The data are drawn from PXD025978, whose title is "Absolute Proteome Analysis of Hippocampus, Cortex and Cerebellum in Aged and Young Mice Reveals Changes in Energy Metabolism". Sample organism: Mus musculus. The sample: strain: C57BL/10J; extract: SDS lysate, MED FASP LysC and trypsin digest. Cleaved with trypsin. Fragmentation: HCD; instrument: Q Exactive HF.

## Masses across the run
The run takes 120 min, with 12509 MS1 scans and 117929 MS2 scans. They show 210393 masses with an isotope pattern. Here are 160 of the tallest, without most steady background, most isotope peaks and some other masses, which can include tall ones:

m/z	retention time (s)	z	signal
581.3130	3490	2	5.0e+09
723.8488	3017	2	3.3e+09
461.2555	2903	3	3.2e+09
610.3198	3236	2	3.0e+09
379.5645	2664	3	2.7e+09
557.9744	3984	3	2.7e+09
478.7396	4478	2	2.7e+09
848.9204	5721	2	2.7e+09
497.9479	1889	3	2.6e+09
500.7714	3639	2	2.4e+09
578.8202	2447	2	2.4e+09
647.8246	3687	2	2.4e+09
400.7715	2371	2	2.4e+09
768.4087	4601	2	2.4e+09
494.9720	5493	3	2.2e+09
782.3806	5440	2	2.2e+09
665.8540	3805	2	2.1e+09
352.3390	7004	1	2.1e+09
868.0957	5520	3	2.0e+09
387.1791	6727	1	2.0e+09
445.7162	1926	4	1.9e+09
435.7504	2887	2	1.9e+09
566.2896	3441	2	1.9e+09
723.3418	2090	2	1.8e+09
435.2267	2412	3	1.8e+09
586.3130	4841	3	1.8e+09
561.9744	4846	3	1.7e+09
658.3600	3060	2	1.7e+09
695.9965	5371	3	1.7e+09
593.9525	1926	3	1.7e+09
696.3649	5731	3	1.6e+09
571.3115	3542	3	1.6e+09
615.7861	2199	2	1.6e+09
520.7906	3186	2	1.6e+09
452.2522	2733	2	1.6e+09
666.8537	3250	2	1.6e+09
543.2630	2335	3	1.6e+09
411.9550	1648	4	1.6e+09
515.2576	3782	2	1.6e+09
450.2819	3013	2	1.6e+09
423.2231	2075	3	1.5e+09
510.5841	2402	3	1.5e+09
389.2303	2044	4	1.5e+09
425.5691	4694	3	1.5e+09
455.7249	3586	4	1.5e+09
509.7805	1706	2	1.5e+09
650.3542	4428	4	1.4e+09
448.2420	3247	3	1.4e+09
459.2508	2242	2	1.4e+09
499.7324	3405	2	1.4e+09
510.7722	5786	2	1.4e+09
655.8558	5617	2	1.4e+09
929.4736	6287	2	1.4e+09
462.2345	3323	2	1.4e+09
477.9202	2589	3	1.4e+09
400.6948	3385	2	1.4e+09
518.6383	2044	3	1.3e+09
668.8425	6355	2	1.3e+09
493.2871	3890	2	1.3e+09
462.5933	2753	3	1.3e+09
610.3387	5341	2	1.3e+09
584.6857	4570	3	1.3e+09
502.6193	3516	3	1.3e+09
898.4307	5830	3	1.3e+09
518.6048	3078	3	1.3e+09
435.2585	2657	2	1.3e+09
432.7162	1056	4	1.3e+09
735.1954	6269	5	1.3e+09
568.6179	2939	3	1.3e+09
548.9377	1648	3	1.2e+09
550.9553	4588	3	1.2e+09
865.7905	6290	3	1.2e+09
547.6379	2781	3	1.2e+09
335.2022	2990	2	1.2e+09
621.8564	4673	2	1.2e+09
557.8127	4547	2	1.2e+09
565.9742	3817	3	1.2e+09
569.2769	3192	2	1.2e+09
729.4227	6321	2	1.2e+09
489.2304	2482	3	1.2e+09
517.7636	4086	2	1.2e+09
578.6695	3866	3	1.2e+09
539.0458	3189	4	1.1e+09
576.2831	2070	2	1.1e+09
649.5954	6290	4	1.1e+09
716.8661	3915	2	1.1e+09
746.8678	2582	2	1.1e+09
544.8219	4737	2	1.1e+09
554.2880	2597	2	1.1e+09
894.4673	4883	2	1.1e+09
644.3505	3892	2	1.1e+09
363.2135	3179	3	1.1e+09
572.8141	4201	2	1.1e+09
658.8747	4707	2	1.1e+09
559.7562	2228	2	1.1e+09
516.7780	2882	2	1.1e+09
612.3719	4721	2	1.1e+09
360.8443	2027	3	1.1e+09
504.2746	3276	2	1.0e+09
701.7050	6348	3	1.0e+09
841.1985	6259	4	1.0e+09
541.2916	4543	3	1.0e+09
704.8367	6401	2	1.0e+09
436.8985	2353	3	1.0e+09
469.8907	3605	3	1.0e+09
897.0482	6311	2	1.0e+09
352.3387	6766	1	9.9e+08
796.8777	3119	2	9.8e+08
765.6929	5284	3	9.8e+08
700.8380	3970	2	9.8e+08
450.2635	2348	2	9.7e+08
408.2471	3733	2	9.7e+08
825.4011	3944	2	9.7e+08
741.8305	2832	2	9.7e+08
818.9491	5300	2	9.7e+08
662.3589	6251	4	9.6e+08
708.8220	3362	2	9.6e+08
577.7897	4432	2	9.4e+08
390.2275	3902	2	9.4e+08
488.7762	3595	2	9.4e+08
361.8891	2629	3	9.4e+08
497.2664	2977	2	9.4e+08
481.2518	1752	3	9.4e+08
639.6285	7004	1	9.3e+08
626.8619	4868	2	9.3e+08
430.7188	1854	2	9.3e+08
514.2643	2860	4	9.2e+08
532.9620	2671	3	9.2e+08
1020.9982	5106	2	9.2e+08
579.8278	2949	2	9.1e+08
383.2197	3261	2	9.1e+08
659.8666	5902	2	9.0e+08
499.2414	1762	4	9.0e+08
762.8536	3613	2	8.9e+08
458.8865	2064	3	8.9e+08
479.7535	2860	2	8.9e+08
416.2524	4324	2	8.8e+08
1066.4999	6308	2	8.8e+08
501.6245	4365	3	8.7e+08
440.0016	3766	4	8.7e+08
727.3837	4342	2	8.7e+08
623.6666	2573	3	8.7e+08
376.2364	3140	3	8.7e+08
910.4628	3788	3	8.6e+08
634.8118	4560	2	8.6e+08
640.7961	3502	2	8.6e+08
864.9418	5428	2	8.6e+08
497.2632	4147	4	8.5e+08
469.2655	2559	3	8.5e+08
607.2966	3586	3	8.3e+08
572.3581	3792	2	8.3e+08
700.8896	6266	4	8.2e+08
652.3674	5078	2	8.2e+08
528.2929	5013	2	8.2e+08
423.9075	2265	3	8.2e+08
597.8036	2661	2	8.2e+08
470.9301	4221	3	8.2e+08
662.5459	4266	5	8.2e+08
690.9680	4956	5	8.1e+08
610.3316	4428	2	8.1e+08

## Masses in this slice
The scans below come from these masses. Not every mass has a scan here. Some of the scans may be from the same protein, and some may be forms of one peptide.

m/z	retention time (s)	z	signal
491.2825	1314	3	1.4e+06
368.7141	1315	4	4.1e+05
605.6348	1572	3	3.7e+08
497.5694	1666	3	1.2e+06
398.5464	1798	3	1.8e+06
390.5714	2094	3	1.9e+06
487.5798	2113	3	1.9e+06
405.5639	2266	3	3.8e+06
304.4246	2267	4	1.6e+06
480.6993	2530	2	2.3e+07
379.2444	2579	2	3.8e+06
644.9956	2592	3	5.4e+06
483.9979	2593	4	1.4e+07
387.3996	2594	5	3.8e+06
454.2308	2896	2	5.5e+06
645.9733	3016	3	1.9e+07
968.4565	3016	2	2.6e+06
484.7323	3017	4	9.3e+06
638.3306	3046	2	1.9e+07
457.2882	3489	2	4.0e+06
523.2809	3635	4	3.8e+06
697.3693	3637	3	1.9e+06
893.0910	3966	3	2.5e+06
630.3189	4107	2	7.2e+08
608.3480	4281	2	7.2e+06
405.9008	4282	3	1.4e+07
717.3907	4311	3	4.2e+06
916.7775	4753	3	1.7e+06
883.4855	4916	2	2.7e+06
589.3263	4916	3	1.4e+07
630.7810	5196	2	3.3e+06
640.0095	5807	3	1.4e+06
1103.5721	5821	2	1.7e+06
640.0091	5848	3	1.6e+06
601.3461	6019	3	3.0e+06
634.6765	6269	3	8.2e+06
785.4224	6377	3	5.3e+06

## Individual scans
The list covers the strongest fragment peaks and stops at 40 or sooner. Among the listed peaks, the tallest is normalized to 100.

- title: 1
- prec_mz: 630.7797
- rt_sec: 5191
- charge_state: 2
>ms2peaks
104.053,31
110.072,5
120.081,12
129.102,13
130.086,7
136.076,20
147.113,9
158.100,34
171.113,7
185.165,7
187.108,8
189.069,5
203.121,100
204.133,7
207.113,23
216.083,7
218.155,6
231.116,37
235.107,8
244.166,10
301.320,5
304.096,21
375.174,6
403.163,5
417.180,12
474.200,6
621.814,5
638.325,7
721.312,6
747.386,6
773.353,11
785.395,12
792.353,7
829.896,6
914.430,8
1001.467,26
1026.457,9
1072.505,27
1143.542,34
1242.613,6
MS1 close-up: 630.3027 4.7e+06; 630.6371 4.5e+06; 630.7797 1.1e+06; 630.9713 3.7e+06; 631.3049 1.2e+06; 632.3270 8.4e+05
Matched peaks: [(147.113, "y1"), (244.166, "y2"), (721.312, "y6"), (792.353, "y7"), (1026.457, "y9"), (235.107, "b2"), (129.102, "y1-H2O"), (130.086, "y1-NH3"), (207.113, "a2"), (104.053, "M immonium"), (120.081, "F immonium"), (136.076, "Y immonium")]
Rank 1: AYSFAMGCWPK (confidence 0.99)
Source protein: ERI1 exoribonuclease 3 (Eri3, Q8C460)
Probable second peptide in the scan: MVIGMDVAASEFYRDGK, charge 3, m/z 630.30; its peaks: y2 204.133, b2 231.116, y5 638.325, y6 785.395, y8 1001.467, y9 1072.505, y10 1143.542, y11 1242.613

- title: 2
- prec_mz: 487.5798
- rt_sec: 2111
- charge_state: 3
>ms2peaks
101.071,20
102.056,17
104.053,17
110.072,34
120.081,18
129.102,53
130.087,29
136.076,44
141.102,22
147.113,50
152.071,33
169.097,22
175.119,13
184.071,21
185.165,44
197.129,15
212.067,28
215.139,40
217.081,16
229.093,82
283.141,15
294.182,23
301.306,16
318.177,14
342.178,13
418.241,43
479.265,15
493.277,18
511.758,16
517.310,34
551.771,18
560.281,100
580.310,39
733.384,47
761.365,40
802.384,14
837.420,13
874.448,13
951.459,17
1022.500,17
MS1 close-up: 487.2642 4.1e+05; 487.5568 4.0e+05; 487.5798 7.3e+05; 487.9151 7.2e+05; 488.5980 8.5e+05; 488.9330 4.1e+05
Matched peaks: [(147.113, "y1"), (318.177, "y3"), (837.420, "y7"), (951.459, "y8"), (1022.500, "y9"), (511.758, "y9 2+"), (560.281, "y10 2+"), (229.093, "b2"), (342.178, "b3"), (129.102, "y1-H2O"), (130.087, "y1-NH3"), (551.771, "y10-NH3 2+"), (212.067, "b2-NH3"), (283.141, "internal-PAN"), (120.081, "F immonium")]
Rank 1: NNIPANFTRN[Deamidated]GNK (confidence 0.95)
Source protein: UAP56-interacting factor (Fyttd1, Q91Z49)

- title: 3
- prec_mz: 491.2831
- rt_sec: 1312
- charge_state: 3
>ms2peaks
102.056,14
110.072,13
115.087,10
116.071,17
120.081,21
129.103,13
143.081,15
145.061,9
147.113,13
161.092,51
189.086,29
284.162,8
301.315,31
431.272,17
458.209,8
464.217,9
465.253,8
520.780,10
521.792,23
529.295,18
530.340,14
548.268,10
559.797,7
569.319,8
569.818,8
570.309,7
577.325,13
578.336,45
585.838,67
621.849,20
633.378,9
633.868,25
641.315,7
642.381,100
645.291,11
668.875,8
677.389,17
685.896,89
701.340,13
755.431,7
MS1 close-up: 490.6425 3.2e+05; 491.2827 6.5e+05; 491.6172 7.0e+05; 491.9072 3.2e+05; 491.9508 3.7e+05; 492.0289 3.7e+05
Matched peaks: [(147.113, "y1"), (431.272, "y3"), (530.340, "y4"), (529.295, "y8 2+"), (585.838, "y9 2+"), (642.381, "y10 2+"), (685.896, "y11 2+"), (189.086, "b2"), (129.103, "y1-H2O"), (520.780, "y8-NH3 2+"), (577.325, "y9-NH3 2+"), (633.378, "y10-H2O 2+"), (633.868, "y10-NH3 2+"), (677.389, "y11-NH3 2+"), (284.162, "b3-H2O"), (161.092, "a2"), (102.056, "E immonium")]
Rank 1: TSLLRQNEVQRK (confidence 0.99)
Source protein: UAP56-interacting factor (Fyttd1, Q91Z49)

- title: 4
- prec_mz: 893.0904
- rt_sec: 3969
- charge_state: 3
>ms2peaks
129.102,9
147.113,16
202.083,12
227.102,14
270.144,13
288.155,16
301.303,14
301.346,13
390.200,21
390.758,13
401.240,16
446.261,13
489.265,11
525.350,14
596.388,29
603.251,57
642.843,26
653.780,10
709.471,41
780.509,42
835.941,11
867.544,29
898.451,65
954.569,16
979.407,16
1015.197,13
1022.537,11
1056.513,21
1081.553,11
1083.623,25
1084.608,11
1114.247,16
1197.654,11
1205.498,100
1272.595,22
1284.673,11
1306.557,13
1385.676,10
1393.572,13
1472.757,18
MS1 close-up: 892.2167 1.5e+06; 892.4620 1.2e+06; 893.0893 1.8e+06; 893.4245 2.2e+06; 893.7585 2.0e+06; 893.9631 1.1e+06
Matched peaks: [(147.113, "y1"), (390.200, "y3"), (489.265, "y4"), (979.407, "y8"), (1205.498, "y10"), (603.251, "y10 2+"), (1306.557, "y11"), (653.780, "y11 2+"), (1393.572, "y12"), (525.350, "b5"), (596.388, "b6"), (709.471, "b7"), (780.509, "b8"), (390.758, "b8 2+"), (867.544, "b9"), (954.569, "b10"), (1083.623, "b11"), (1197.654, "b12"), (1284.673, "b13"), (642.843, "b13 2+"), (1472.757, "b15"), (129.102, "y1-H2O"), (202.083, "internal-NS"), (227.102, "internal-PE")]
Rank 1: RLAALALASSENSSTPEECEEVNEK (confidence 0.99)
Source protein: Nucleolar protein 56 (Nop56, Q9D6Z1)

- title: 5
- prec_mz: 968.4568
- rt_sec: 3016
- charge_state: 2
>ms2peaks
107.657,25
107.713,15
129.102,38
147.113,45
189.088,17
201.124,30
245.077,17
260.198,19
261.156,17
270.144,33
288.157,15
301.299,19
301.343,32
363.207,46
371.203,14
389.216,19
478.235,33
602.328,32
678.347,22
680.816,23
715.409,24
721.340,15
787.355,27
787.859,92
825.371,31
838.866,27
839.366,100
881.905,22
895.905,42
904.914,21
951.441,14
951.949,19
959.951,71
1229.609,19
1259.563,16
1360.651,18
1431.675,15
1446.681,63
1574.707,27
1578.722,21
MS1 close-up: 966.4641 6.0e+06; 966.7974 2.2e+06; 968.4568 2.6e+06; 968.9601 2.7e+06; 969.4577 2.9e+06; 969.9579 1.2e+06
Matched peaks: [(147.113, "y1"), (260.198, "y2"), (363.207, "y3"), (478.235, "y4"), (678.347, "y6"), (189.088, "b2"), (288.157, "b3"), (787.355, "b14 2+"), (838.866, "b15 2+"), (129.102, "y1-H2O"), (270.144, "b3-H2O"), (721.340, "b13-NH3 2+"), (959.951, "precursor-NH3 2+")]
Rank 1: STVASMMHRQETVDCLK (confidence 0.85)
Source protein: Calcium/calmodulin-dependent protein kinase type II subunit delta (Camk2d, Q6PHZ2)

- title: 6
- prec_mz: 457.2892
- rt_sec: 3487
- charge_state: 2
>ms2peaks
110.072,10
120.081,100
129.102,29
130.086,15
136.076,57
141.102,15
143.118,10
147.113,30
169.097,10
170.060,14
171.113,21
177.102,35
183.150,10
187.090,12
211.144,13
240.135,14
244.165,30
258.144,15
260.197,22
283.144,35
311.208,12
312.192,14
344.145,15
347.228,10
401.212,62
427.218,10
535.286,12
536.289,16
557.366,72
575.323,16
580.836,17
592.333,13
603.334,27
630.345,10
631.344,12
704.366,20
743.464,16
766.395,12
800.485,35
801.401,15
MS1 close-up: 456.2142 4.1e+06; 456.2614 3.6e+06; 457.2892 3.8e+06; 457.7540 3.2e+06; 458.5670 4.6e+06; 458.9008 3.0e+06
Matched peaks: [(147.113, "y1"), (347.228, "y3"), (557.366, "y5"), (743.464, "y7"), (800.485, "y8"), (171.113, "b2"), (258.144, "b3"), (129.102, "y1-H2O"), (130.086, "y1-NH3"), (240.135, "b3-H2O"), (143.118, "a2"), (312.192, "internal-PLT")]
Rank 1: LGSVPLTVK (confidence 0.99)
Source protein: TRPM8 channel-associated factor 1 (Tcaf1, Q8BNE1)

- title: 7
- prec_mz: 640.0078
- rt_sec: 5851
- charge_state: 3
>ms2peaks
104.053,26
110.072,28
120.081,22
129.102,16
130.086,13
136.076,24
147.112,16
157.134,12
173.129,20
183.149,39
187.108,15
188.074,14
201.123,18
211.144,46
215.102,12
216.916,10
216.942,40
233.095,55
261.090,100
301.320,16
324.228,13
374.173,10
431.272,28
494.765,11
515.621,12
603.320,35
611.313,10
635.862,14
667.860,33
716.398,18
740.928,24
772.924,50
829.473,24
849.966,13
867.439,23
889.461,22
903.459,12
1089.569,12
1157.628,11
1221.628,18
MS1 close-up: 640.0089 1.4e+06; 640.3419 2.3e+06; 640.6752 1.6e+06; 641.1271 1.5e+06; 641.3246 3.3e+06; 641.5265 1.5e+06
Matched peaks: [(147.112, "y1"), (431.272, "y3"), (603.320, "y5"), (716.398, "y6"), (1221.628, "y11"), (611.313, "y11 2+"), (667.860, "y12 2+"), (772.924, "y14 2+"), (515.621, "y14 3+"), (261.090, "b2"), (374.173, "b3"), (129.102, "y1-H2O"), (130.086, "y1-NH3"), (1157.628, "y11-CH4SO"), (635.862, "y12-CH4SO 2+"), (740.928, "y14-CH4SO 2+"), (233.095, "a2"), (173.129, "internal-IS-CO"), (183.149, "internal-LP-CO"), (201.123, "internal-IS"), (211.144, "internal-LP"), (324.228, "internal-LPI"), (104.053, "M immonium")]
Rank 1: MELPIISSAM[Oxidation]LIGDQRK (confidence 0.99)
Source protein: Long-chain-fatty-acid--CoA ligase ACSBG1 (Acsbg1, Q99PU5)

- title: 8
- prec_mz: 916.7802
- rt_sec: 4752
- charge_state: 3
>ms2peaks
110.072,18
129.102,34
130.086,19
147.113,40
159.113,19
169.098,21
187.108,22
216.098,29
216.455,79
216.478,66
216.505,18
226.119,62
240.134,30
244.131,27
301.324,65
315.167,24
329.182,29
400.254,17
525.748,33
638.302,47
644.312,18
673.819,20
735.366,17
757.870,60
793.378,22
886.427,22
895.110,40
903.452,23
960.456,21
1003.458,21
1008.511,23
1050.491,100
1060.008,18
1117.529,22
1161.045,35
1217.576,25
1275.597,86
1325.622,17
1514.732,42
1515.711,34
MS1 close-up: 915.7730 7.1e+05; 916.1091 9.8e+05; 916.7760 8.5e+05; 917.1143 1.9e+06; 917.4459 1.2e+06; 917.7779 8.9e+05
Matched peaks: [(147.113, "y1"), (735.366, "y6"), (1050.491, "y9"), (525.748, "y9 2+"), (1275.597, "y11"), (638.302, "y11 2+"), (673.819, "y12 2+"), (1514.732, "y14"), (757.870, "y14 2+"), (793.378, "y15 2+"), (886.427, "y17 2+"), (1003.458, "y19 2+"), (1060.008, "y20 2+"), (1117.529, "y21 2+"), (1161.045, "y22 2+"), (1217.576, "y23 2+"), (187.108, "b2"), (244.131, "b3"), (315.167, "b4"), (129.102, "y1-H2O"), (130.086, "y1-NH3"), (169.098, "b2-H2O"), (226.119, "b3-H2O"), (159.113, "a2"), (216.098, "internal-SGA"), (240.134, "internal-APA"), (329.182, "internal-SGAL")]
Rank 1: VSGALSDLSFGEAPAAPQPSMSSEERK (confidence 0.99)
Source protein: Glycogenin-1 (Gyg1, Q9R062)

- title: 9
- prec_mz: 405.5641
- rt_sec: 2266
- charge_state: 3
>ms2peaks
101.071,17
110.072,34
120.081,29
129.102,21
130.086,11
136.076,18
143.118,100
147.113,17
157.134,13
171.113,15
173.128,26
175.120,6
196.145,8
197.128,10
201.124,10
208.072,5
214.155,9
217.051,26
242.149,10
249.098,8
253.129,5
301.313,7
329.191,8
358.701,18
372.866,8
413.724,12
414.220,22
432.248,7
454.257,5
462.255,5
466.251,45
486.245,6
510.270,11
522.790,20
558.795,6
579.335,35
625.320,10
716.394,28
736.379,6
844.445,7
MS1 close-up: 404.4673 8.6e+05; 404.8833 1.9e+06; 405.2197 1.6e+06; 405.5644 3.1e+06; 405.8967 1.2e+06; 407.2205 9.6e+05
Matched peaks: [(253.129, "y2"), (466.251, "y4"), (579.335, "y5"), (716.394, "y6"), (358.701, "y6 2+"), (844.445, "y7"), (522.790, "y9 2+"), (171.113, "b2"), (414.220, "y7-NH3 2+"), (143.118, "a2"), (173.128, "internal-LS-CO"), (201.124, "internal-LS"), (214.155, "internal-LQ-CO"), (242.149, "internal-LQ"), (101.071, "Q immonium"), (110.072, "H immonium")]
Rank 1: GLSLQHIGRPH (confidence 0.99)
Source protein: ERI1 exoribonuclease 3 (Eri3, Q8C460)

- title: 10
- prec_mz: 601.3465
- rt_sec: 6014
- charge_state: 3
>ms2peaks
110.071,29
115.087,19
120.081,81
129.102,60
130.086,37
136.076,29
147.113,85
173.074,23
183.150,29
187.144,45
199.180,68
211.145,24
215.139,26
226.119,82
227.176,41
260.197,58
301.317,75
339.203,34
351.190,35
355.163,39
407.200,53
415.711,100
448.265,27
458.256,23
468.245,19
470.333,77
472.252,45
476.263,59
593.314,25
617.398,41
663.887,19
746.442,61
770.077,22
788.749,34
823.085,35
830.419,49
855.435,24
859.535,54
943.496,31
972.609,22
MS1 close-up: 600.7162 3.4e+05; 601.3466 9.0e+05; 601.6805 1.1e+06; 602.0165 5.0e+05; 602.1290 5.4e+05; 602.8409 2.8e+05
Matched peaks: [(147.113, "y1"), (260.197, "y2"), (187.144, "y3 2+"), (470.333, "y4"), (617.398, "y5"), (746.442, "y6"), (859.535, "y7"), (972.609, "y8"), (663.887, "y11 2+"), (226.119, "b2"), (339.203, "b3"), (476.263, "b4"), (351.190, "b6 2+"), (830.419, "b7"), (415.711, "b7 2+"), (943.496, "b8"), (472.252, "b8 2+"), (593.314, "b10 2+"), (129.102, "y1-H2O"), (130.086, "y1-NH3"), (458.256, "b4-H2O"), (407.200, "b7-NH3 2+"), (448.265, "a4"), (183.150, "internal-PI-CO"), (199.180, "internal-II-CO"), (211.145, "internal-PI"), (227.176, "internal-II"), (355.163, "internal-PQE"), (468.245, "internal-PQEI"), (110.071, "H immonium"), (120.081, "F immonium")]
Rank 1: PQIHPQEIIEFPILK (confidence 0.99)
Source protein: ERI1 exoribonuclease 3 (Eri3, Q8C460)

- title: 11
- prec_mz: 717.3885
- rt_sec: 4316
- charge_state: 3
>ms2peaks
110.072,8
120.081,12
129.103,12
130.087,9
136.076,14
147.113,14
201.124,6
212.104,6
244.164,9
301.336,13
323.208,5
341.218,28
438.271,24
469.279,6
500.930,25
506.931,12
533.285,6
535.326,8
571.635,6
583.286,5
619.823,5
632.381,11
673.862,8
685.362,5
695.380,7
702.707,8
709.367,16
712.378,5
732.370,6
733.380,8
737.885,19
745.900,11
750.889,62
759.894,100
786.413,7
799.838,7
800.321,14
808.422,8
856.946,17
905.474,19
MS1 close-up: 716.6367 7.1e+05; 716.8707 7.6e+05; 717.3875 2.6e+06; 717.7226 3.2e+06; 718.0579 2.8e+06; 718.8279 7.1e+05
Matched peaks: [(147.113, "y1"), (244.164, "y2"), (341.218, "y3"), (438.271, "y4"), (535.326, "y5"), (632.381, "y6"), (673.862, "b12 2+"), (709.367, "b13 2+"), (759.894, "b14 2+"), (808.422, "b15 2+"), (856.946, "b16 2+"), (905.474, "b17 2+"), (129.103, "y1-H2O"), (130.087, "y1-NH3"), (323.208, "y3-H2O"), (750.889, "b14-H2O 2+"), (120.081, "F immonium")]
Rank 1: [Acetyl]-MNRFGTRLVGATATPPPPPK (confidence 0.90)
Source protein: UAP56-interacting factor (Fyttd1, Q91Z49)

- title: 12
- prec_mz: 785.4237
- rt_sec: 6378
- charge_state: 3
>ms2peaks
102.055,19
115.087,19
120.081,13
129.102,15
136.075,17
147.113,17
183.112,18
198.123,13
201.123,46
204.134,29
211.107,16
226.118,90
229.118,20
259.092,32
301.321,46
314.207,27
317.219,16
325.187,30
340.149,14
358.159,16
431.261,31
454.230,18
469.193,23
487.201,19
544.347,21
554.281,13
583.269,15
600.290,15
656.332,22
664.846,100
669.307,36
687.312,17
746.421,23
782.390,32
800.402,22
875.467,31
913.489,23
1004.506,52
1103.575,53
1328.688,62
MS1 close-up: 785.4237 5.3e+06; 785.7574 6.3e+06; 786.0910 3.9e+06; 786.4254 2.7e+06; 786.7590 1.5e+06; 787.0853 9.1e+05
Matched peaks: [(147.113, "y1"), (204.134, "y2"), (317.219, "y3"), (431.261, "y4"), (544.347, "y5"), (746.421, "y7"), (875.467, "y8"), (1004.506, "y9"), (1103.575, "y10"), (1328.688, "y12"), (664.846, "y12 2+"), (229.118, "b2"), (358.159, "b3"), (487.201, "b4"), (600.290, "b5"), (687.312, "b6"), (800.402, "b7"), (913.489, "b8"), (129.102, "y1-H2O"), (656.332, "y12-NH3 2+"), (211.107, "b2-H2O"), (340.149, "b3-H2O"), (469.193, "b4-H2O"), (669.307, "b6-H2O"), (782.390, "b7-H2O"), (102.055, "a1"), (201.123, "a2"), (198.123, "internal-PQ-CO"), (226.118, "internal-PQ"), (259.092, "internal-EE"), (314.207, "internal-ISL"), (325.187, "internal-PQV"), (454.230, "internal-PQVE"), (583.269, "internal-PQVEE")]
Rank 1: EVEEISLLLPQVEECVLNLGK (confidence 0.99)
Source protein: Nucleolar protein 56 (Nop56, Q9D6Z1)

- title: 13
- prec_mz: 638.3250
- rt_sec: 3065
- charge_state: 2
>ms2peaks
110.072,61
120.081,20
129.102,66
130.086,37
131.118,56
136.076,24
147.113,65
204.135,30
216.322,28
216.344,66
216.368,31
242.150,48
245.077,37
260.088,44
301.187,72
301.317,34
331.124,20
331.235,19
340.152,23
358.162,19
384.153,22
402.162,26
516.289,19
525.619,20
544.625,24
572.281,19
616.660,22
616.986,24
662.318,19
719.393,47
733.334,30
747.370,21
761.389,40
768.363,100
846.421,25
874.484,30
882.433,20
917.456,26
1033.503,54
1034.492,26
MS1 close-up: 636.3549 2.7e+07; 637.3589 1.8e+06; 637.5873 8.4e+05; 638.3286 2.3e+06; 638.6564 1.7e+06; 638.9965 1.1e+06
Matched peaks: none made
Rank 1: unassigned

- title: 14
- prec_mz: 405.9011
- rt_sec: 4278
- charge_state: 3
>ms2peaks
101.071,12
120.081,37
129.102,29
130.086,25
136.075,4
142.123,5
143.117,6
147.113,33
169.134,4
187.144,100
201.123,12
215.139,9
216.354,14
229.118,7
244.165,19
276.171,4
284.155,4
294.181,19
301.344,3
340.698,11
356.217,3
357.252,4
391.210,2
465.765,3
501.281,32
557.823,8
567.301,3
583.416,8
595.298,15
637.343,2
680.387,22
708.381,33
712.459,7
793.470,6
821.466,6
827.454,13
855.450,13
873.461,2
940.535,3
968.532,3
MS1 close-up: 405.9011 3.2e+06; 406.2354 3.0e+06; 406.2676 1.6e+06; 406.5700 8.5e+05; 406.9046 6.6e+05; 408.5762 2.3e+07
Matched peaks: [(147.113, "y1"), (294.181, "y2"), (465.765, "y7 2+"), (501.281, "y8 2+"), (557.823, "y9 2+"), (215.139, "b2"), (129.102, "y1-H2O"), (130.086, "y1-NH3"), (276.171, "y2-H2O"), (187.144, "a2"), (391.210, "internal-AYR"), (120.081, "F immonium"), (136.075, "Y immonium")]
Rank 1: TLAYRGFIFK (confidence 0.99)
Source protein: ERI1 exoribonuclease 3 (Eri3, Q8C460)

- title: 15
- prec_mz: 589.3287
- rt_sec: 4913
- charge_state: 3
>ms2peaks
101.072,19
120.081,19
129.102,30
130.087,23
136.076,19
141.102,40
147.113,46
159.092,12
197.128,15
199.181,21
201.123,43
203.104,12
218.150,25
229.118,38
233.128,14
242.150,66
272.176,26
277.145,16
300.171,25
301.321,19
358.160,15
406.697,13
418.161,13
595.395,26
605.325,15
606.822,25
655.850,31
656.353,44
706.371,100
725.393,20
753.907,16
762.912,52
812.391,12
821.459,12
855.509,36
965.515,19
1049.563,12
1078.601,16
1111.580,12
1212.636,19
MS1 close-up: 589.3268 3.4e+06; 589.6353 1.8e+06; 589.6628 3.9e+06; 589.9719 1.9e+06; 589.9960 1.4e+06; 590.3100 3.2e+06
Matched peaks: [(147.113, "y1"), (218.150, "y2"), (965.515, "y9"), (1078.601, "y10"), (605.325, "y11 2+"), (655.850, "y12 2+"), (706.371, "y13 2+"), (762.912, "y14 2+"), (242.150, "b3"), (129.102, "y1-H2O"), (130.087, "y1-NH3"), (201.123, "y2-NH3"), (753.907, "y14-H2O 2+"), (101.072, "a2"), (203.104, "internal-TT"), (120.081, "F immonium"), (656.353, "y12 2+ M+1")]
Rank 1: GAILTTMLATRNFSAAK (confidence 0.99)
Source protein: Calcium/calmodulin-dependent protein kinase type II subunit delta (Camk2d, Q6PHZ2)

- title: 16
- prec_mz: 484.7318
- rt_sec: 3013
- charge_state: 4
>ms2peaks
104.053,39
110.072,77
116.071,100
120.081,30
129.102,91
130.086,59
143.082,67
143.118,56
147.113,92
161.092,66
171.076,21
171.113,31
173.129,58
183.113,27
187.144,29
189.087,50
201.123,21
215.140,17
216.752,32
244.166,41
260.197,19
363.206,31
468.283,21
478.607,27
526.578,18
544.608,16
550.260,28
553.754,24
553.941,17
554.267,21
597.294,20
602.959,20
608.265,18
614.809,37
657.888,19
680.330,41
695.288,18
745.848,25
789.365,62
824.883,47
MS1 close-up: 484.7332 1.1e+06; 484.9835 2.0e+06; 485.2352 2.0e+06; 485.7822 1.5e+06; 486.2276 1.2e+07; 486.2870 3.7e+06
The same neutral mass as scan 5, in a different charge state and at about the same time. The peaks in common include that scan's b2, y1, y2 and y3.
Matched peaks: [(147.113, "y1"), (260.197, "y2"), (363.206, "y3"), (614.809, "y10 2+"), (680.330, "y11 2+"), (745.848, "y12 2+"), (789.365, "y13 2+"), (526.578, "y13 3+"), (824.883, "y14 2+"), (550.260, "y14 3+"), (189.087, "b2"), (129.102, "y1-H2O"), (130.086, "y1-NH3"), (171.076, "b2-H2O"), (161.092, "a2"), (143.118, "internal-VA-CO"), (171.113, "internal-VA"), (173.129, "internal-TV-CO"), (183.113, "internal-TV-H2O"), (201.123, "internal-TV"), (104.053, "M immonium"), (110.072, "H immonium")]
Rank 1: STVASMMHRQETVDCLK (confidence 0.99)
Source protein: Calcium/calmodulin-dependent protein kinase type II subunit delta (Camk2d, Q6PHZ2)

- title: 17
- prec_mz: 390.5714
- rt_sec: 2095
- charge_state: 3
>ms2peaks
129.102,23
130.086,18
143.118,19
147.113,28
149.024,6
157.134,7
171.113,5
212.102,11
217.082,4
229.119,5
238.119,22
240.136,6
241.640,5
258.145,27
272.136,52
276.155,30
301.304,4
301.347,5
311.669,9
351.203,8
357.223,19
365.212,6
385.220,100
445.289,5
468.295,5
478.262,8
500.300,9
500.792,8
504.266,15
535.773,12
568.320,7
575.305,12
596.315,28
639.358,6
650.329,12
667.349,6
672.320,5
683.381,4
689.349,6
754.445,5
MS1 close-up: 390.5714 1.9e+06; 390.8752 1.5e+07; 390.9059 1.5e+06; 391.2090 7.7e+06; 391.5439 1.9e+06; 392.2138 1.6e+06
Matched peaks: [(147.113, "y1"), (500.300, "y9 2+"), (171.113, "b2"), (129.102, "y1-H2O"), (130.086, "y1-NH3"), (754.445, "y7-NH3"), (143.118, "a2")]
Rank 1: AVVEGRLQVAK (confidence 0.60)
Source protein: UPF0696 protein C11orf68 homolog (Bles03, Q8VD62), if the peptide is right

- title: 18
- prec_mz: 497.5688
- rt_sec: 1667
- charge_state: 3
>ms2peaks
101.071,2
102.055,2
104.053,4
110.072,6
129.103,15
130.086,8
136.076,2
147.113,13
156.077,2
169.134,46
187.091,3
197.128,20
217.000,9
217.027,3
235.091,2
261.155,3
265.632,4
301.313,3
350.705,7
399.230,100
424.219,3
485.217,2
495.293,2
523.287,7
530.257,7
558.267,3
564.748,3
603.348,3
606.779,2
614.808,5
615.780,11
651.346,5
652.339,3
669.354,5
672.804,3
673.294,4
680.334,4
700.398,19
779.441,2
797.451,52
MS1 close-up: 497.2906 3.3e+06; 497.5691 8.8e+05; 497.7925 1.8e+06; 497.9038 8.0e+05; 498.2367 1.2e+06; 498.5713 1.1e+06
Relative to scan 16, this peptide measures about 445.21 Da lighter. The peaks in common include scan 16's y1, y10 2+ and y11 2+.
Matched peaks: [(147.113, "y1"), (614.808, "y10 2+"), (680.334, "y11 2+"), (564.748, "b9 2+"), (672.804, "b11 2+"), (129.103, "y1-H2O"), (130.086, "y1-NH3"), (235.091, "a2"), (101.071, "Q immonium"), (102.055, "E immonium"), (104.053, "M immonium"), (110.072, "H immonium")]
Rank 1: MMHRQETVDCLK (confidence 0.85)
Source protein: Calcium/calmodulin-dependent protein kinase type II subunit delta (Camk2d, Q6PHZ2)

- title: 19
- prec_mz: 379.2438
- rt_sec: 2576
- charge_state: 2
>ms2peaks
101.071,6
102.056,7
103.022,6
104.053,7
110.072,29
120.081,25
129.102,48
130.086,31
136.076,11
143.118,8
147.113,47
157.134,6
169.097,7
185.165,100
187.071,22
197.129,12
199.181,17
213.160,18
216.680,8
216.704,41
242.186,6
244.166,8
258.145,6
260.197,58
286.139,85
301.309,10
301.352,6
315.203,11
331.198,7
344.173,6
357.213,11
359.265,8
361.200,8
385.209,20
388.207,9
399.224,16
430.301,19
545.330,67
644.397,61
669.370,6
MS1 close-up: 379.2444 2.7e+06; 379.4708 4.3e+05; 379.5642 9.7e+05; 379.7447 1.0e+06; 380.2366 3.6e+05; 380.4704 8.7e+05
Matched peaks: [(147.113, "y1"), (260.197, "y2"), (359.265, "y3"), (430.301, "y4"), (545.330, "y5"), (644.397, "y6"), (213.160, "b2"), (399.224, "b4"), (129.102, "y1-H2O"), (130.086, "y1-NH3"), (242.186, "y2-H2O"), (185.165, "a2"), (187.071, "internal-DA"), (286.139, "internal-VDA"), (385.209, "internal-VDAV")]
Rank 1: IVDAVIK (confidence 0.98)
Source protein: SWI/SNF-related matrix-associated actin-dependent regulator of chromatin subfamily A member 4 (Smarca4, Q3TKT4)

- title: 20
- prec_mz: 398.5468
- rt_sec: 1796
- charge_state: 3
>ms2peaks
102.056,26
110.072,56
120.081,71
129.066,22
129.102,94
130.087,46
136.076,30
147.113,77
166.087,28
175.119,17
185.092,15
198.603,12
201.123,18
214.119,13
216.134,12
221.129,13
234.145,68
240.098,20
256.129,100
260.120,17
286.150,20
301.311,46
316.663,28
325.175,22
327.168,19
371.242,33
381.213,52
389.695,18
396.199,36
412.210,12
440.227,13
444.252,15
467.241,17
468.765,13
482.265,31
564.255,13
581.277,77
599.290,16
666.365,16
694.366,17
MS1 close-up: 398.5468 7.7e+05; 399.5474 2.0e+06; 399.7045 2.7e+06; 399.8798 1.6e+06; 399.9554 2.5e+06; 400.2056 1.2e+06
Matched peaks: [(147.113, "y1"), (234.145, "y2"), (381.213, "y3"), (482.265, "y4"), (468.765, "y8 2+"), (599.290, "b5"), (129.102, "y1-H2O"), (130.087, "y1-NH3"), (216.134, "y2-H2O"), (240.098, "b2-H2O"), (396.199, "b3-H2O"), (198.603, "b3-H2O 2+"), (467.241, "b4-H2O"), (581.277, "b5-H2O"), (694.366, "b6-H2O"), (102.056, "a1"), (120.081, "F immonium")]
Rank 1: EQRANLTFSK (confidence 0.98)
Source protein: UAP56-interacting factor (Fyttd1, Q91Z49)

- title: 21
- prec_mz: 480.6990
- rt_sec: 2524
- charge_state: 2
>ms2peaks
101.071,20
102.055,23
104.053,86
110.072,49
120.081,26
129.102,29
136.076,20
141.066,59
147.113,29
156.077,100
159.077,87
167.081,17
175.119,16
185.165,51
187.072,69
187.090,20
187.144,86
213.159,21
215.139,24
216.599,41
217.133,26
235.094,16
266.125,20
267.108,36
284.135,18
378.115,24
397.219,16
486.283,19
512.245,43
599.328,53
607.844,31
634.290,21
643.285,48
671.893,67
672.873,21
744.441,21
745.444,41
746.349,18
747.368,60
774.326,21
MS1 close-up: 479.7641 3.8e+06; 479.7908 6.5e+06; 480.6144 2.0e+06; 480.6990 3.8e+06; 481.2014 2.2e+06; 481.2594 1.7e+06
Matched peaks: none made
Rank 1: no reliable match

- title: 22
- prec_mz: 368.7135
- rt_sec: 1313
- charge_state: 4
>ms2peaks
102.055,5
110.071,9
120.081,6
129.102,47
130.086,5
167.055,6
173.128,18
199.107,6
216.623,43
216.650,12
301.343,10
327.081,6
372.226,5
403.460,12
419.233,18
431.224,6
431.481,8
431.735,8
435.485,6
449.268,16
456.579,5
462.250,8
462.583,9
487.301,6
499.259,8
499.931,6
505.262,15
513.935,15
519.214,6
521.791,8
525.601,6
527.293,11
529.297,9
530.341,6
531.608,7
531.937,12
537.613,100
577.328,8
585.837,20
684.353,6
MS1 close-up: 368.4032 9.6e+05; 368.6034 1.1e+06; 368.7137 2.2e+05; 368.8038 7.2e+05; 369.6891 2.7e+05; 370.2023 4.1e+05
Same neutral mass as scan 3, at another charge and at about the same time. Recurring here: that scan's y4, y8 2+ and y9 2+.
Matched peaks: [(530.341, "y4"), (529.297, "y8 2+"), (585.837, "y9 2+"), (129.102, "y1-H2O"), (130.086, "y1-NH3"), (577.328, "y9-NH3 2+"), (102.055, "E immonium")]
Rank 1: TSLLRQNEVQRK (confidence 0.90)
Source protein: UAP56-interacting factor (Fyttd1, Q91Z49)

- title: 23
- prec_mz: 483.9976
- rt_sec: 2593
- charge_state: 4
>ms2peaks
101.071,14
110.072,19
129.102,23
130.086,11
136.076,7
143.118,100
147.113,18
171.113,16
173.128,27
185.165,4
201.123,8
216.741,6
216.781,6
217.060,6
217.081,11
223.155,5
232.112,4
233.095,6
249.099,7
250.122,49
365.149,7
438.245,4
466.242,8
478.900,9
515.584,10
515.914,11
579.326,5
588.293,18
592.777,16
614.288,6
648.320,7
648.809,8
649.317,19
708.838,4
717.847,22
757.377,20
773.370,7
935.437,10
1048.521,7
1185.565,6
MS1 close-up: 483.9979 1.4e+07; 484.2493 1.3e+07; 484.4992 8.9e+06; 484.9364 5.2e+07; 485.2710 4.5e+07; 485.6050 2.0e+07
Matched peaks: [(147.113, "y1"), (250.122, "y2"), (365.149, "y3"), (592.777, "y11 2+"), (649.317, "y12 2+"), (717.847, "y13 2+"), (478.900, "y13 3+"), (588.293, "y16 3+"), (171.113, "b2"), (129.102, "y1-H2O"), (130.086, "y1-NH3"), (232.112, "y2-H2O"), (233.095, "y2-NH3"), (708.838, "y13-H2O 2+"), (773.370, "y14-NH3 2+"), (143.118, "a2"), (173.128, "internal-LS-CO"), (201.123, "internal-LS"), (466.242, "internal-SLQH"), (101.071, "Q immonium"), (110.072, "H immonium")]
Rank 1: GLSLQHIGRPHSGIDDCK (confidence 0.90)
Source protein: ERI1 exoribonuclease 3 (Eri3, Q8C460)

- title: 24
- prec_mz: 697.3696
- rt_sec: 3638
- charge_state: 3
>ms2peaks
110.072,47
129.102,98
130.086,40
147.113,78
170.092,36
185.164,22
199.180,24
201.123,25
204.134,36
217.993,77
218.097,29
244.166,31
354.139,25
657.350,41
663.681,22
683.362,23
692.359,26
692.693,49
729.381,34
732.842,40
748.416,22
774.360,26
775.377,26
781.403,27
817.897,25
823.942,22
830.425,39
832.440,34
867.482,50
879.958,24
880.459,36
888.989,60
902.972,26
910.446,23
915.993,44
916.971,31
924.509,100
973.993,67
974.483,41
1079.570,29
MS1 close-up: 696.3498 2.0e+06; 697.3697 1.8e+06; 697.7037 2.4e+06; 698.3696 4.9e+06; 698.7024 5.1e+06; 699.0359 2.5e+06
Matched peaks: [(147.113, "y1"), (204.134, "y2"), (781.403, "y14 2+"), (657.350, "b6"), (867.482, "b8"), (1079.570, "b10"), (729.381, "b13 2+"), (830.425, "b15 2+"), (879.958, "b16 2+"), (129.102, "y1-H2O"), (130.086, "y1-NH3"), (110.072, "H immonium"), (880.459, "b16 2+ M+1")]
Rank 1: MLARGQPLPDHLQMAVQGK (confidence 0.99)
Source protein: SWI/SNF-related matrix-associated actin-dependent regulator of chromatin subfamily A member 4 (Smarca4, Q3TKT4)

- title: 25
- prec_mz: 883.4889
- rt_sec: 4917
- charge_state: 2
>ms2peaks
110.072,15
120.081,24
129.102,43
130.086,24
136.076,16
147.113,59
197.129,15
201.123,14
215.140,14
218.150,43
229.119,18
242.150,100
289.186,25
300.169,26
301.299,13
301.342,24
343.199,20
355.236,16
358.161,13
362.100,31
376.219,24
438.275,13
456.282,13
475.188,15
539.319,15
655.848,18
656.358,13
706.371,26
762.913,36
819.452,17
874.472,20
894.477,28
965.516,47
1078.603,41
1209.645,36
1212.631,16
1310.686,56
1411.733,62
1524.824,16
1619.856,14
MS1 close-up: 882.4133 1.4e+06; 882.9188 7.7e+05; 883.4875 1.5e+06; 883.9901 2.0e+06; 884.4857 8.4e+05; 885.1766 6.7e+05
The same neutral mass as scan 15, at another charge and at about the same time. The peaks in common include that scan's b3, y1, y2, y9, y10, y12 2+, y13 2+ and y14 2+.
Matched peaks: [(147.113, "y1"), (218.150, "y2"), (289.186, "y3"), (376.219, "y4"), (894.477, "y8"), (965.516, "y9"), (1078.603, "y10"), (1209.645, "y11"), (1310.686, "y12"), (655.848, "y12 2+"), (1411.733, "y13"), (706.371, "y13 2+"), (1524.824, "y14"), (762.913, "y14 2+"), (819.452, "y15 2+"), (242.150, "b3"), (355.236, "b4"), (456.282, "b5"), (1619.856, "b16"), (129.102, "y1-H2O"), (130.086, "y1-NH3"), (201.123, "y2-NH3"), (438.275, "b5-H2O"), (539.319, "b6-H2O"), (874.472, "precursor-H2O 2+"), (197.129, "internal-LT-H2O"), (215.140, "internal-LT"), (120.081, "F immonium")]
Rank 1: GAILTTMLATRNFSAAK (confidence 0.99)
Source protein: Calcium/calmodulin-dependent protein kinase type II subunit delta (Camk2d, Q6PHZ2)

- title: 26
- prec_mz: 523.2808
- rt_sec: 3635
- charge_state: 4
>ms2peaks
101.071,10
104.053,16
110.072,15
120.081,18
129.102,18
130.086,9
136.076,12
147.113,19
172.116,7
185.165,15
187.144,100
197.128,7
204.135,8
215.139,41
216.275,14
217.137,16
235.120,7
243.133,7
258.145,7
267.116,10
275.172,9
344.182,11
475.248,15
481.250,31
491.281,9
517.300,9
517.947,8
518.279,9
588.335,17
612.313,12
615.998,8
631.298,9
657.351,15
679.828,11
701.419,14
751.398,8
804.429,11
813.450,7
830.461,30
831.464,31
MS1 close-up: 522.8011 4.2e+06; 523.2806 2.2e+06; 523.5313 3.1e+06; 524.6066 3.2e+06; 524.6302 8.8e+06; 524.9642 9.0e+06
Same neutral mass as scan 24, at another charge and at about the same time. Recurring here: scan 24's b6, y1 and y2.
Matched peaks: [(147.113, "y1"), (204.135, "y2"), (612.313, "y11 2+"), (615.998, "y17 3+"), (657.351, "b6"), (129.102, "y1-H2O"), (130.086, "y1-NH3"), (217.137, "a2"), (101.071, "Q immonium"), (104.053, "M immonium"), (110.072, "H immonium")]
Rank 1: MLARGQPLPDHLQMAVQGK (confidence 0.90)
Source protein: SWI/SNF-related matrix-associated actin-dependent regulator of chromatin subfamily A member 4 (Smarca4, Q3TKT4)
Probable second peptide in the scan: TLEIALEQK, charge 2, m/z 522.80; its peaks: b2 215.139, y2 275.172, b3 344.182, y4 517.300, y5 588.335, y6 701.419, y7 830.461

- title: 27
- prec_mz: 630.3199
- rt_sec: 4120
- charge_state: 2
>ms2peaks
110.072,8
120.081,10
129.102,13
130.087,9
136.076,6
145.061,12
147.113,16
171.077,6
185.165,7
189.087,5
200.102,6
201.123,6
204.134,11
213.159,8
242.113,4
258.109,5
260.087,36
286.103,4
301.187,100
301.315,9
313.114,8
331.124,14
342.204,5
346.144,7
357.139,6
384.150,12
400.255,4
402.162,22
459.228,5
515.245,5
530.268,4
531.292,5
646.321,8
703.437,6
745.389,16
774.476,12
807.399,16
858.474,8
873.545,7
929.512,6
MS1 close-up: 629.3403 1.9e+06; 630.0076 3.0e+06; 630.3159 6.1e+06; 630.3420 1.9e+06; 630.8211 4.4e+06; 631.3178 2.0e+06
Matched peaks: none made
Rank 1: no reliable match

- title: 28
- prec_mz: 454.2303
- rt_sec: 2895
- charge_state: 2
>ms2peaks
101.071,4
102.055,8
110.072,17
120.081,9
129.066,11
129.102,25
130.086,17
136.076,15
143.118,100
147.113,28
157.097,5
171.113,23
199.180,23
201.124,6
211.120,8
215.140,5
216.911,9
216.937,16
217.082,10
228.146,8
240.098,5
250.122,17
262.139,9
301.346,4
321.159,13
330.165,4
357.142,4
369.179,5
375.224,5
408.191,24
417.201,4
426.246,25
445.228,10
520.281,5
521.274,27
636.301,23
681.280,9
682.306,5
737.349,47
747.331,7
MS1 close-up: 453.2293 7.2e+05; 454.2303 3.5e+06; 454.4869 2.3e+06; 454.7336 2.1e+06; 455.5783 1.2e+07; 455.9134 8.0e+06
Matched peaks: [(147.113, "y1"), (250.122, "y2"), (321.159, "y3"), (408.191, "y4"), (521.274, "y5"), (636.301, "y6"), (737.349, "y7"), (369.179, "y7 2+"), (171.113, "b2"), (129.102, "y1-H2O"), (130.086, "y1-NH3"), (143.118, "a2"), (445.228, "precursor-H2O 2+"), (201.124, "internal-LS"), (215.140, "internal-LT"), (217.082, "internal-TD"), (330.165, "internal-LTD")]
Rank 1: GLTDLSACK (confidence 0.99)
Source protein: Nucleolar protein 56 (Nop56, Q9D6Z1)

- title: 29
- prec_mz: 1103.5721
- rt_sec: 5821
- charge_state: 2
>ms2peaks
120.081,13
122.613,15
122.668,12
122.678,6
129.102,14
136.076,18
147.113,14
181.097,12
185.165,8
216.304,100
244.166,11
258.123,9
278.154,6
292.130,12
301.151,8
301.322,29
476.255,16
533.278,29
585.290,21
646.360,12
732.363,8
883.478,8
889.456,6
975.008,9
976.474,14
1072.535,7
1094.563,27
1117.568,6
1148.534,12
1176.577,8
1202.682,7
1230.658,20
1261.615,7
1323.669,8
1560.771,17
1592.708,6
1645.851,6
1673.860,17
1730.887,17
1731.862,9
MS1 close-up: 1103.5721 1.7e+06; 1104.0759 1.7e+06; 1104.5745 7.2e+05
Matched peaks: [(147.113, "y1"), (278.154, "y2"), (476.255, "y4"), (533.278, "y5"), (646.360, "y6"), (889.456, "y9"), (976.474, "y10"), (1176.577, "y12"), (1323.669, "y13"), (975.008, "y18 2+"), (258.123, "b2"), (883.478, "b7"), (1117.568, "b9"), (1230.658, "b10"), (1560.771, "b14"), (1673.860, "b15"), (1730.887, "b16"), (129.102, "y1-H2O"), (1072.535, "y11-NH3"), (1094.563, "precursor-H2O 2+"), (120.081, "F immonium")]
Rank 1: WAILQRDFSISGGELGPTMK (confidence 0.99)
Source protein: Long-chain-fatty-acid--CoA ligase ACSBG1 (Acsbg1, Q99PU5)

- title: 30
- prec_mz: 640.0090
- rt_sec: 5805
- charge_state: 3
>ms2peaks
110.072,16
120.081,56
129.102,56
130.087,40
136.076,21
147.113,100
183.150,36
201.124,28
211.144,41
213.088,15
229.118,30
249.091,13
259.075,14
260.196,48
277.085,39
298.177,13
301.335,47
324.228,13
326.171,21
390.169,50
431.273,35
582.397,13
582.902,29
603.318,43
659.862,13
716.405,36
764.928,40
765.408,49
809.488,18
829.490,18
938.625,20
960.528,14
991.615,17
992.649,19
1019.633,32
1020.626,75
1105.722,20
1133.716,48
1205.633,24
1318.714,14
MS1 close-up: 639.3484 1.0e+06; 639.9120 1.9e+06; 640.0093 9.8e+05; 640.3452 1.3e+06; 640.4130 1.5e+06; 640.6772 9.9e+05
The same precursor as scan 7. A modification may sit on another residue here, which would move the fragments between the two sites. Shared peaks include scan 7's y1, y3, y5 and y6.
Matched peaks: [(147.113, "y1"), (431.273, "y3"), (603.318, "y5"), (716.405, "y6"), (829.490, "y7"), (960.528, "y8"), (1205.633, "y11"), (1318.714, "y12"), (659.862, "y12 2+"), (764.928, "y14 2+"), (277.085, "b2"), (390.169, "b3"), (129.102, "y1-H2O"), (130.087, "y1-NH3"), (213.088, "b2-CH4SO"), (259.075, "b2-H2O"), (326.171, "b3-CH4SO"), (249.091, "a2"), (324.228, "internal-LPI")]
Rank 1: M[Oxidation]ELPIISSAMLIGDQRK (confidence 0.99)
Source protein: Long-chain-fatty-acid--CoA ligase ACSBG1 (Acsbg1, Q99PU5)

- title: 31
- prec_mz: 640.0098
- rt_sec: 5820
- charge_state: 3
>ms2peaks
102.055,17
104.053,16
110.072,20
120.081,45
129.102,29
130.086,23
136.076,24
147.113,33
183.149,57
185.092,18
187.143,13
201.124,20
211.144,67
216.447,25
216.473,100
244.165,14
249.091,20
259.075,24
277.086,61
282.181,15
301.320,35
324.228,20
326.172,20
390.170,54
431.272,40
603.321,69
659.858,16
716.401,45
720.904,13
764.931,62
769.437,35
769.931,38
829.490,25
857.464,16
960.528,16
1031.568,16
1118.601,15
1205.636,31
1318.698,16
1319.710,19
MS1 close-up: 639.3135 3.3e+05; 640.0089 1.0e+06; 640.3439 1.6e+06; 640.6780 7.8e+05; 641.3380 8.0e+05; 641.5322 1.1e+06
Same precursor as scan 30 and at about the same time. Shared peaks include scan 30's y3, y5, y6, y7, y8, y11, y12 2+ and y14 2+.
Matched peaks: [(147.113, "y1"), (431.272, "y3"), (603.321, "y5"), (716.401, "y6"), (829.490, "y7"), (960.528, "y8"), (1031.568, "y9"), (1118.601, "y10"), (1205.636, "y11"), (659.858, "y12 2+"), (764.931, "y14 2+"), (277.086, "b2"), (390.170, "b3"), (129.102, "y1-H2O"), (130.086, "y1-NH3"), (259.075, "b2-H2O"), (326.172, "b3-CH4SO"), (249.091, "a2"), (183.149, "internal-LP-CO"), (201.124, "internal-IS"), (211.144, "internal-LP"), (324.228, "internal-LPI"), (102.055, "E immonium"), (104.053, "M immonium")]
Rank 1: M[Oxidation]ELPIISSAMLIGDQRK (confidence 0.99)
Source protein: Long-chain-fatty-acid--CoA ligase ACSBG1 (Acsbg1, Q99PU5)

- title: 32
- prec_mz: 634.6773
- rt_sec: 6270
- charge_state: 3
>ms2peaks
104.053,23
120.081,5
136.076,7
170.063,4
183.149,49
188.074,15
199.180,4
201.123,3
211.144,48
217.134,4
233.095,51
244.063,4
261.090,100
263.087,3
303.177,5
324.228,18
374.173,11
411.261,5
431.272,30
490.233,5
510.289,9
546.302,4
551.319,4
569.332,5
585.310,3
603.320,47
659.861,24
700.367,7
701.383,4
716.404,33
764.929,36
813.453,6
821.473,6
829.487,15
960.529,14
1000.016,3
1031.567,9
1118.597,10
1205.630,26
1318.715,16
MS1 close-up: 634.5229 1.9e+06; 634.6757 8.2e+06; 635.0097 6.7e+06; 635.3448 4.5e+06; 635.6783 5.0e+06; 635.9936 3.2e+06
Relative to scan 7, the neutral mass is about 15.99 Da lighter. The peaks in common include that scan's b2, b3, y3, y5 and y6. Moved by the same mass, divided by the ion's charge: scan 7's y11 to 1205.630, y12 2+ to 659.861, y14 2+ to 764.929, y14 3+ to 510.289.
Matched peaks: [(431.272, "y3"), (546.302, "y4"), (603.320, "y5"), (716.404, "y6"), (829.487, "y7"), (960.529, "y8"), (1031.567, "y9"), (1118.597, "y10"), (1205.630, "y11"), (1318.715, "y12"), (659.861, "y12 2+"), (764.929, "y14 2+"), (510.289, "y14 3+"), (821.473, "y15 2+"), (261.090, "b2"), (374.173, "b3"), (585.310, "y5-H2O"), (233.095, "a2"), (183.149, "internal-LP-CO"), (201.123, "internal-IS"), (211.144, "internal-LP"), (324.228, "internal-LPI"), (411.261, "internal-PIIS"), (569.332, "internal-PIISSA"), (104.053, "M immonium")]
Rank 1: MELPIISSAMLIGDQRK (confidence 0.99)
Source protein: Long-chain-fatty-acid--CoA ligase ACSBG1 (Acsbg1, Q99PU5)

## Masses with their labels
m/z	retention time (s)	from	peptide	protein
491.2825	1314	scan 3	TSLLRQNEVQRK	Fyttd1
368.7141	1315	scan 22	TSLLRQNEVQRK	Fyttd1
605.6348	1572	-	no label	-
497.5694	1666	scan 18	MMHRQETVDCLK	Camk2d
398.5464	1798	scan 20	EQRANLTFSK	Fyttd1
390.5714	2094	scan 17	AVVEGRLQVAK (uncertain)	Bles03, if the peptide is right
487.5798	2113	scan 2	NNIPANFTRN[Deamidated]GNK	Fyttd1
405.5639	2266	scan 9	GLSLQHIGRPH	Eri3
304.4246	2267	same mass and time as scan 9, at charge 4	GLSLQHIGRPH	Eri3
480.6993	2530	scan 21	no label	-
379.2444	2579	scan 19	IVDAVIK	Smarca4
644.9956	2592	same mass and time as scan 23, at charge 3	GLSLQHIGRPHSGIDDCK	Eri3
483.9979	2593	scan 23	GLSLQHIGRPHSGIDDCK	Eri3
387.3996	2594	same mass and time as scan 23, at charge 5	GLSLQHIGRPHSGIDDCK	Eri3
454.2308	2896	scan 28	GLTDLSACK	Nop56
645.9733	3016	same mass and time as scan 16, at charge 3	STVASMMHRQETVDCLK	Camk2d
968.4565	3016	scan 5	STVASMMHRQETVDCLK	Camk2d
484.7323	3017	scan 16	STVASMMHRQETVDCLK	Camk2d
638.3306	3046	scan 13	no label	-
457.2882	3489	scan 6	LGSVPLTVK	Tcaf1
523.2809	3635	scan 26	MLARGQPLPDHLQMAVQGK	Smarca4
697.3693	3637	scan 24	MLARGQPLPDHLQMAVQGK	Smarca4
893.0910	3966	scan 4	RLAALALASSENSSTPEECEEVNEK	Nop56
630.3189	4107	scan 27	no label	-
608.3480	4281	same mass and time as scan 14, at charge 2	TLAYRGFIFK	Eri3
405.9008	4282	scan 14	TLAYRGFIFK	Eri3
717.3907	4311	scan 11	[Acetyl]-MNRFGTRLVGATATPPPPPK	Fyttd1
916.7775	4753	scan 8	VSGALSDLSFGEAPAAPQPSMSSEERK	Gyg1
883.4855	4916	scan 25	GAILTTMLATRNFSAAK	Camk2d
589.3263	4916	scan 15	GAILTTMLATRNFSAAK	Camk2d
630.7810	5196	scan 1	AYSFAMGCWPK	Eri3
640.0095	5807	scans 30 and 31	M[Oxidation]ELPIISSAMLIGDQRK	Acsbg1
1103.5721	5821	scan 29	WAILQRDFSISGGELGPTMK	Acsbg1
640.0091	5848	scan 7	MELPIISSAM[Oxidation]LIGDQRK	Acsbg1
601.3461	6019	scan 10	PQIHPQEIIEFPILK	Eri3
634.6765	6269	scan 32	MELPIISSAMLIGDQRK	Acsbg1
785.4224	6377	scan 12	EVEEISLLLPQVEECVLNLGK	Nop56

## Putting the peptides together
- Scans 1, 9, 10, 14 and 23: 5 peptides of ERI1 exoribonuclease 3 (Eri3, Q8C460). These scans cover residues 158-172, 278-288, 297-314 and 322-331 of its 337 residues.
- Scans 2, 3, 11, 20 and 22: 4 peptides of UAP56-interacting factor (Fyttd1, Q91Z49). These scans cover residues 1-20, 140-151, 166-178 and 299-308 of its 317 residues.
- Scans 4, 12 and 28: 3 peptides of Nucleolar protein 56 (Nop56, Q9D6Z1). These scans cover residues 21-41, 135-143 and 453-477 of its 580 residues.
- Scans 5, 15, 16, 18 and 25: 3 peptides of Calcium/calmodulin-dependent protein kinase type II subunit delta (Camk2d, Q6PHZ2). These scans cover residues 276-292 and 302-318 of its 499 residues.
- Scans 7, 29, 30, 31 and 32: 2 peptides of Long-chain-fatty-acid--CoA ligase ACSBG1 (Acsbg1, Q99PU5). These scans cover residues 586-602 and 679-698 of its 721 residues.
- Scans 19, 24 and 26: 2 peptides of SWI/SNF-related matrix-associated actin-dependent regulator of chromatin subfamily A member 4 (Smarca4, Q3TKT4). These scans cover residues 189-207 and 1432-1438 of its 1613 residues.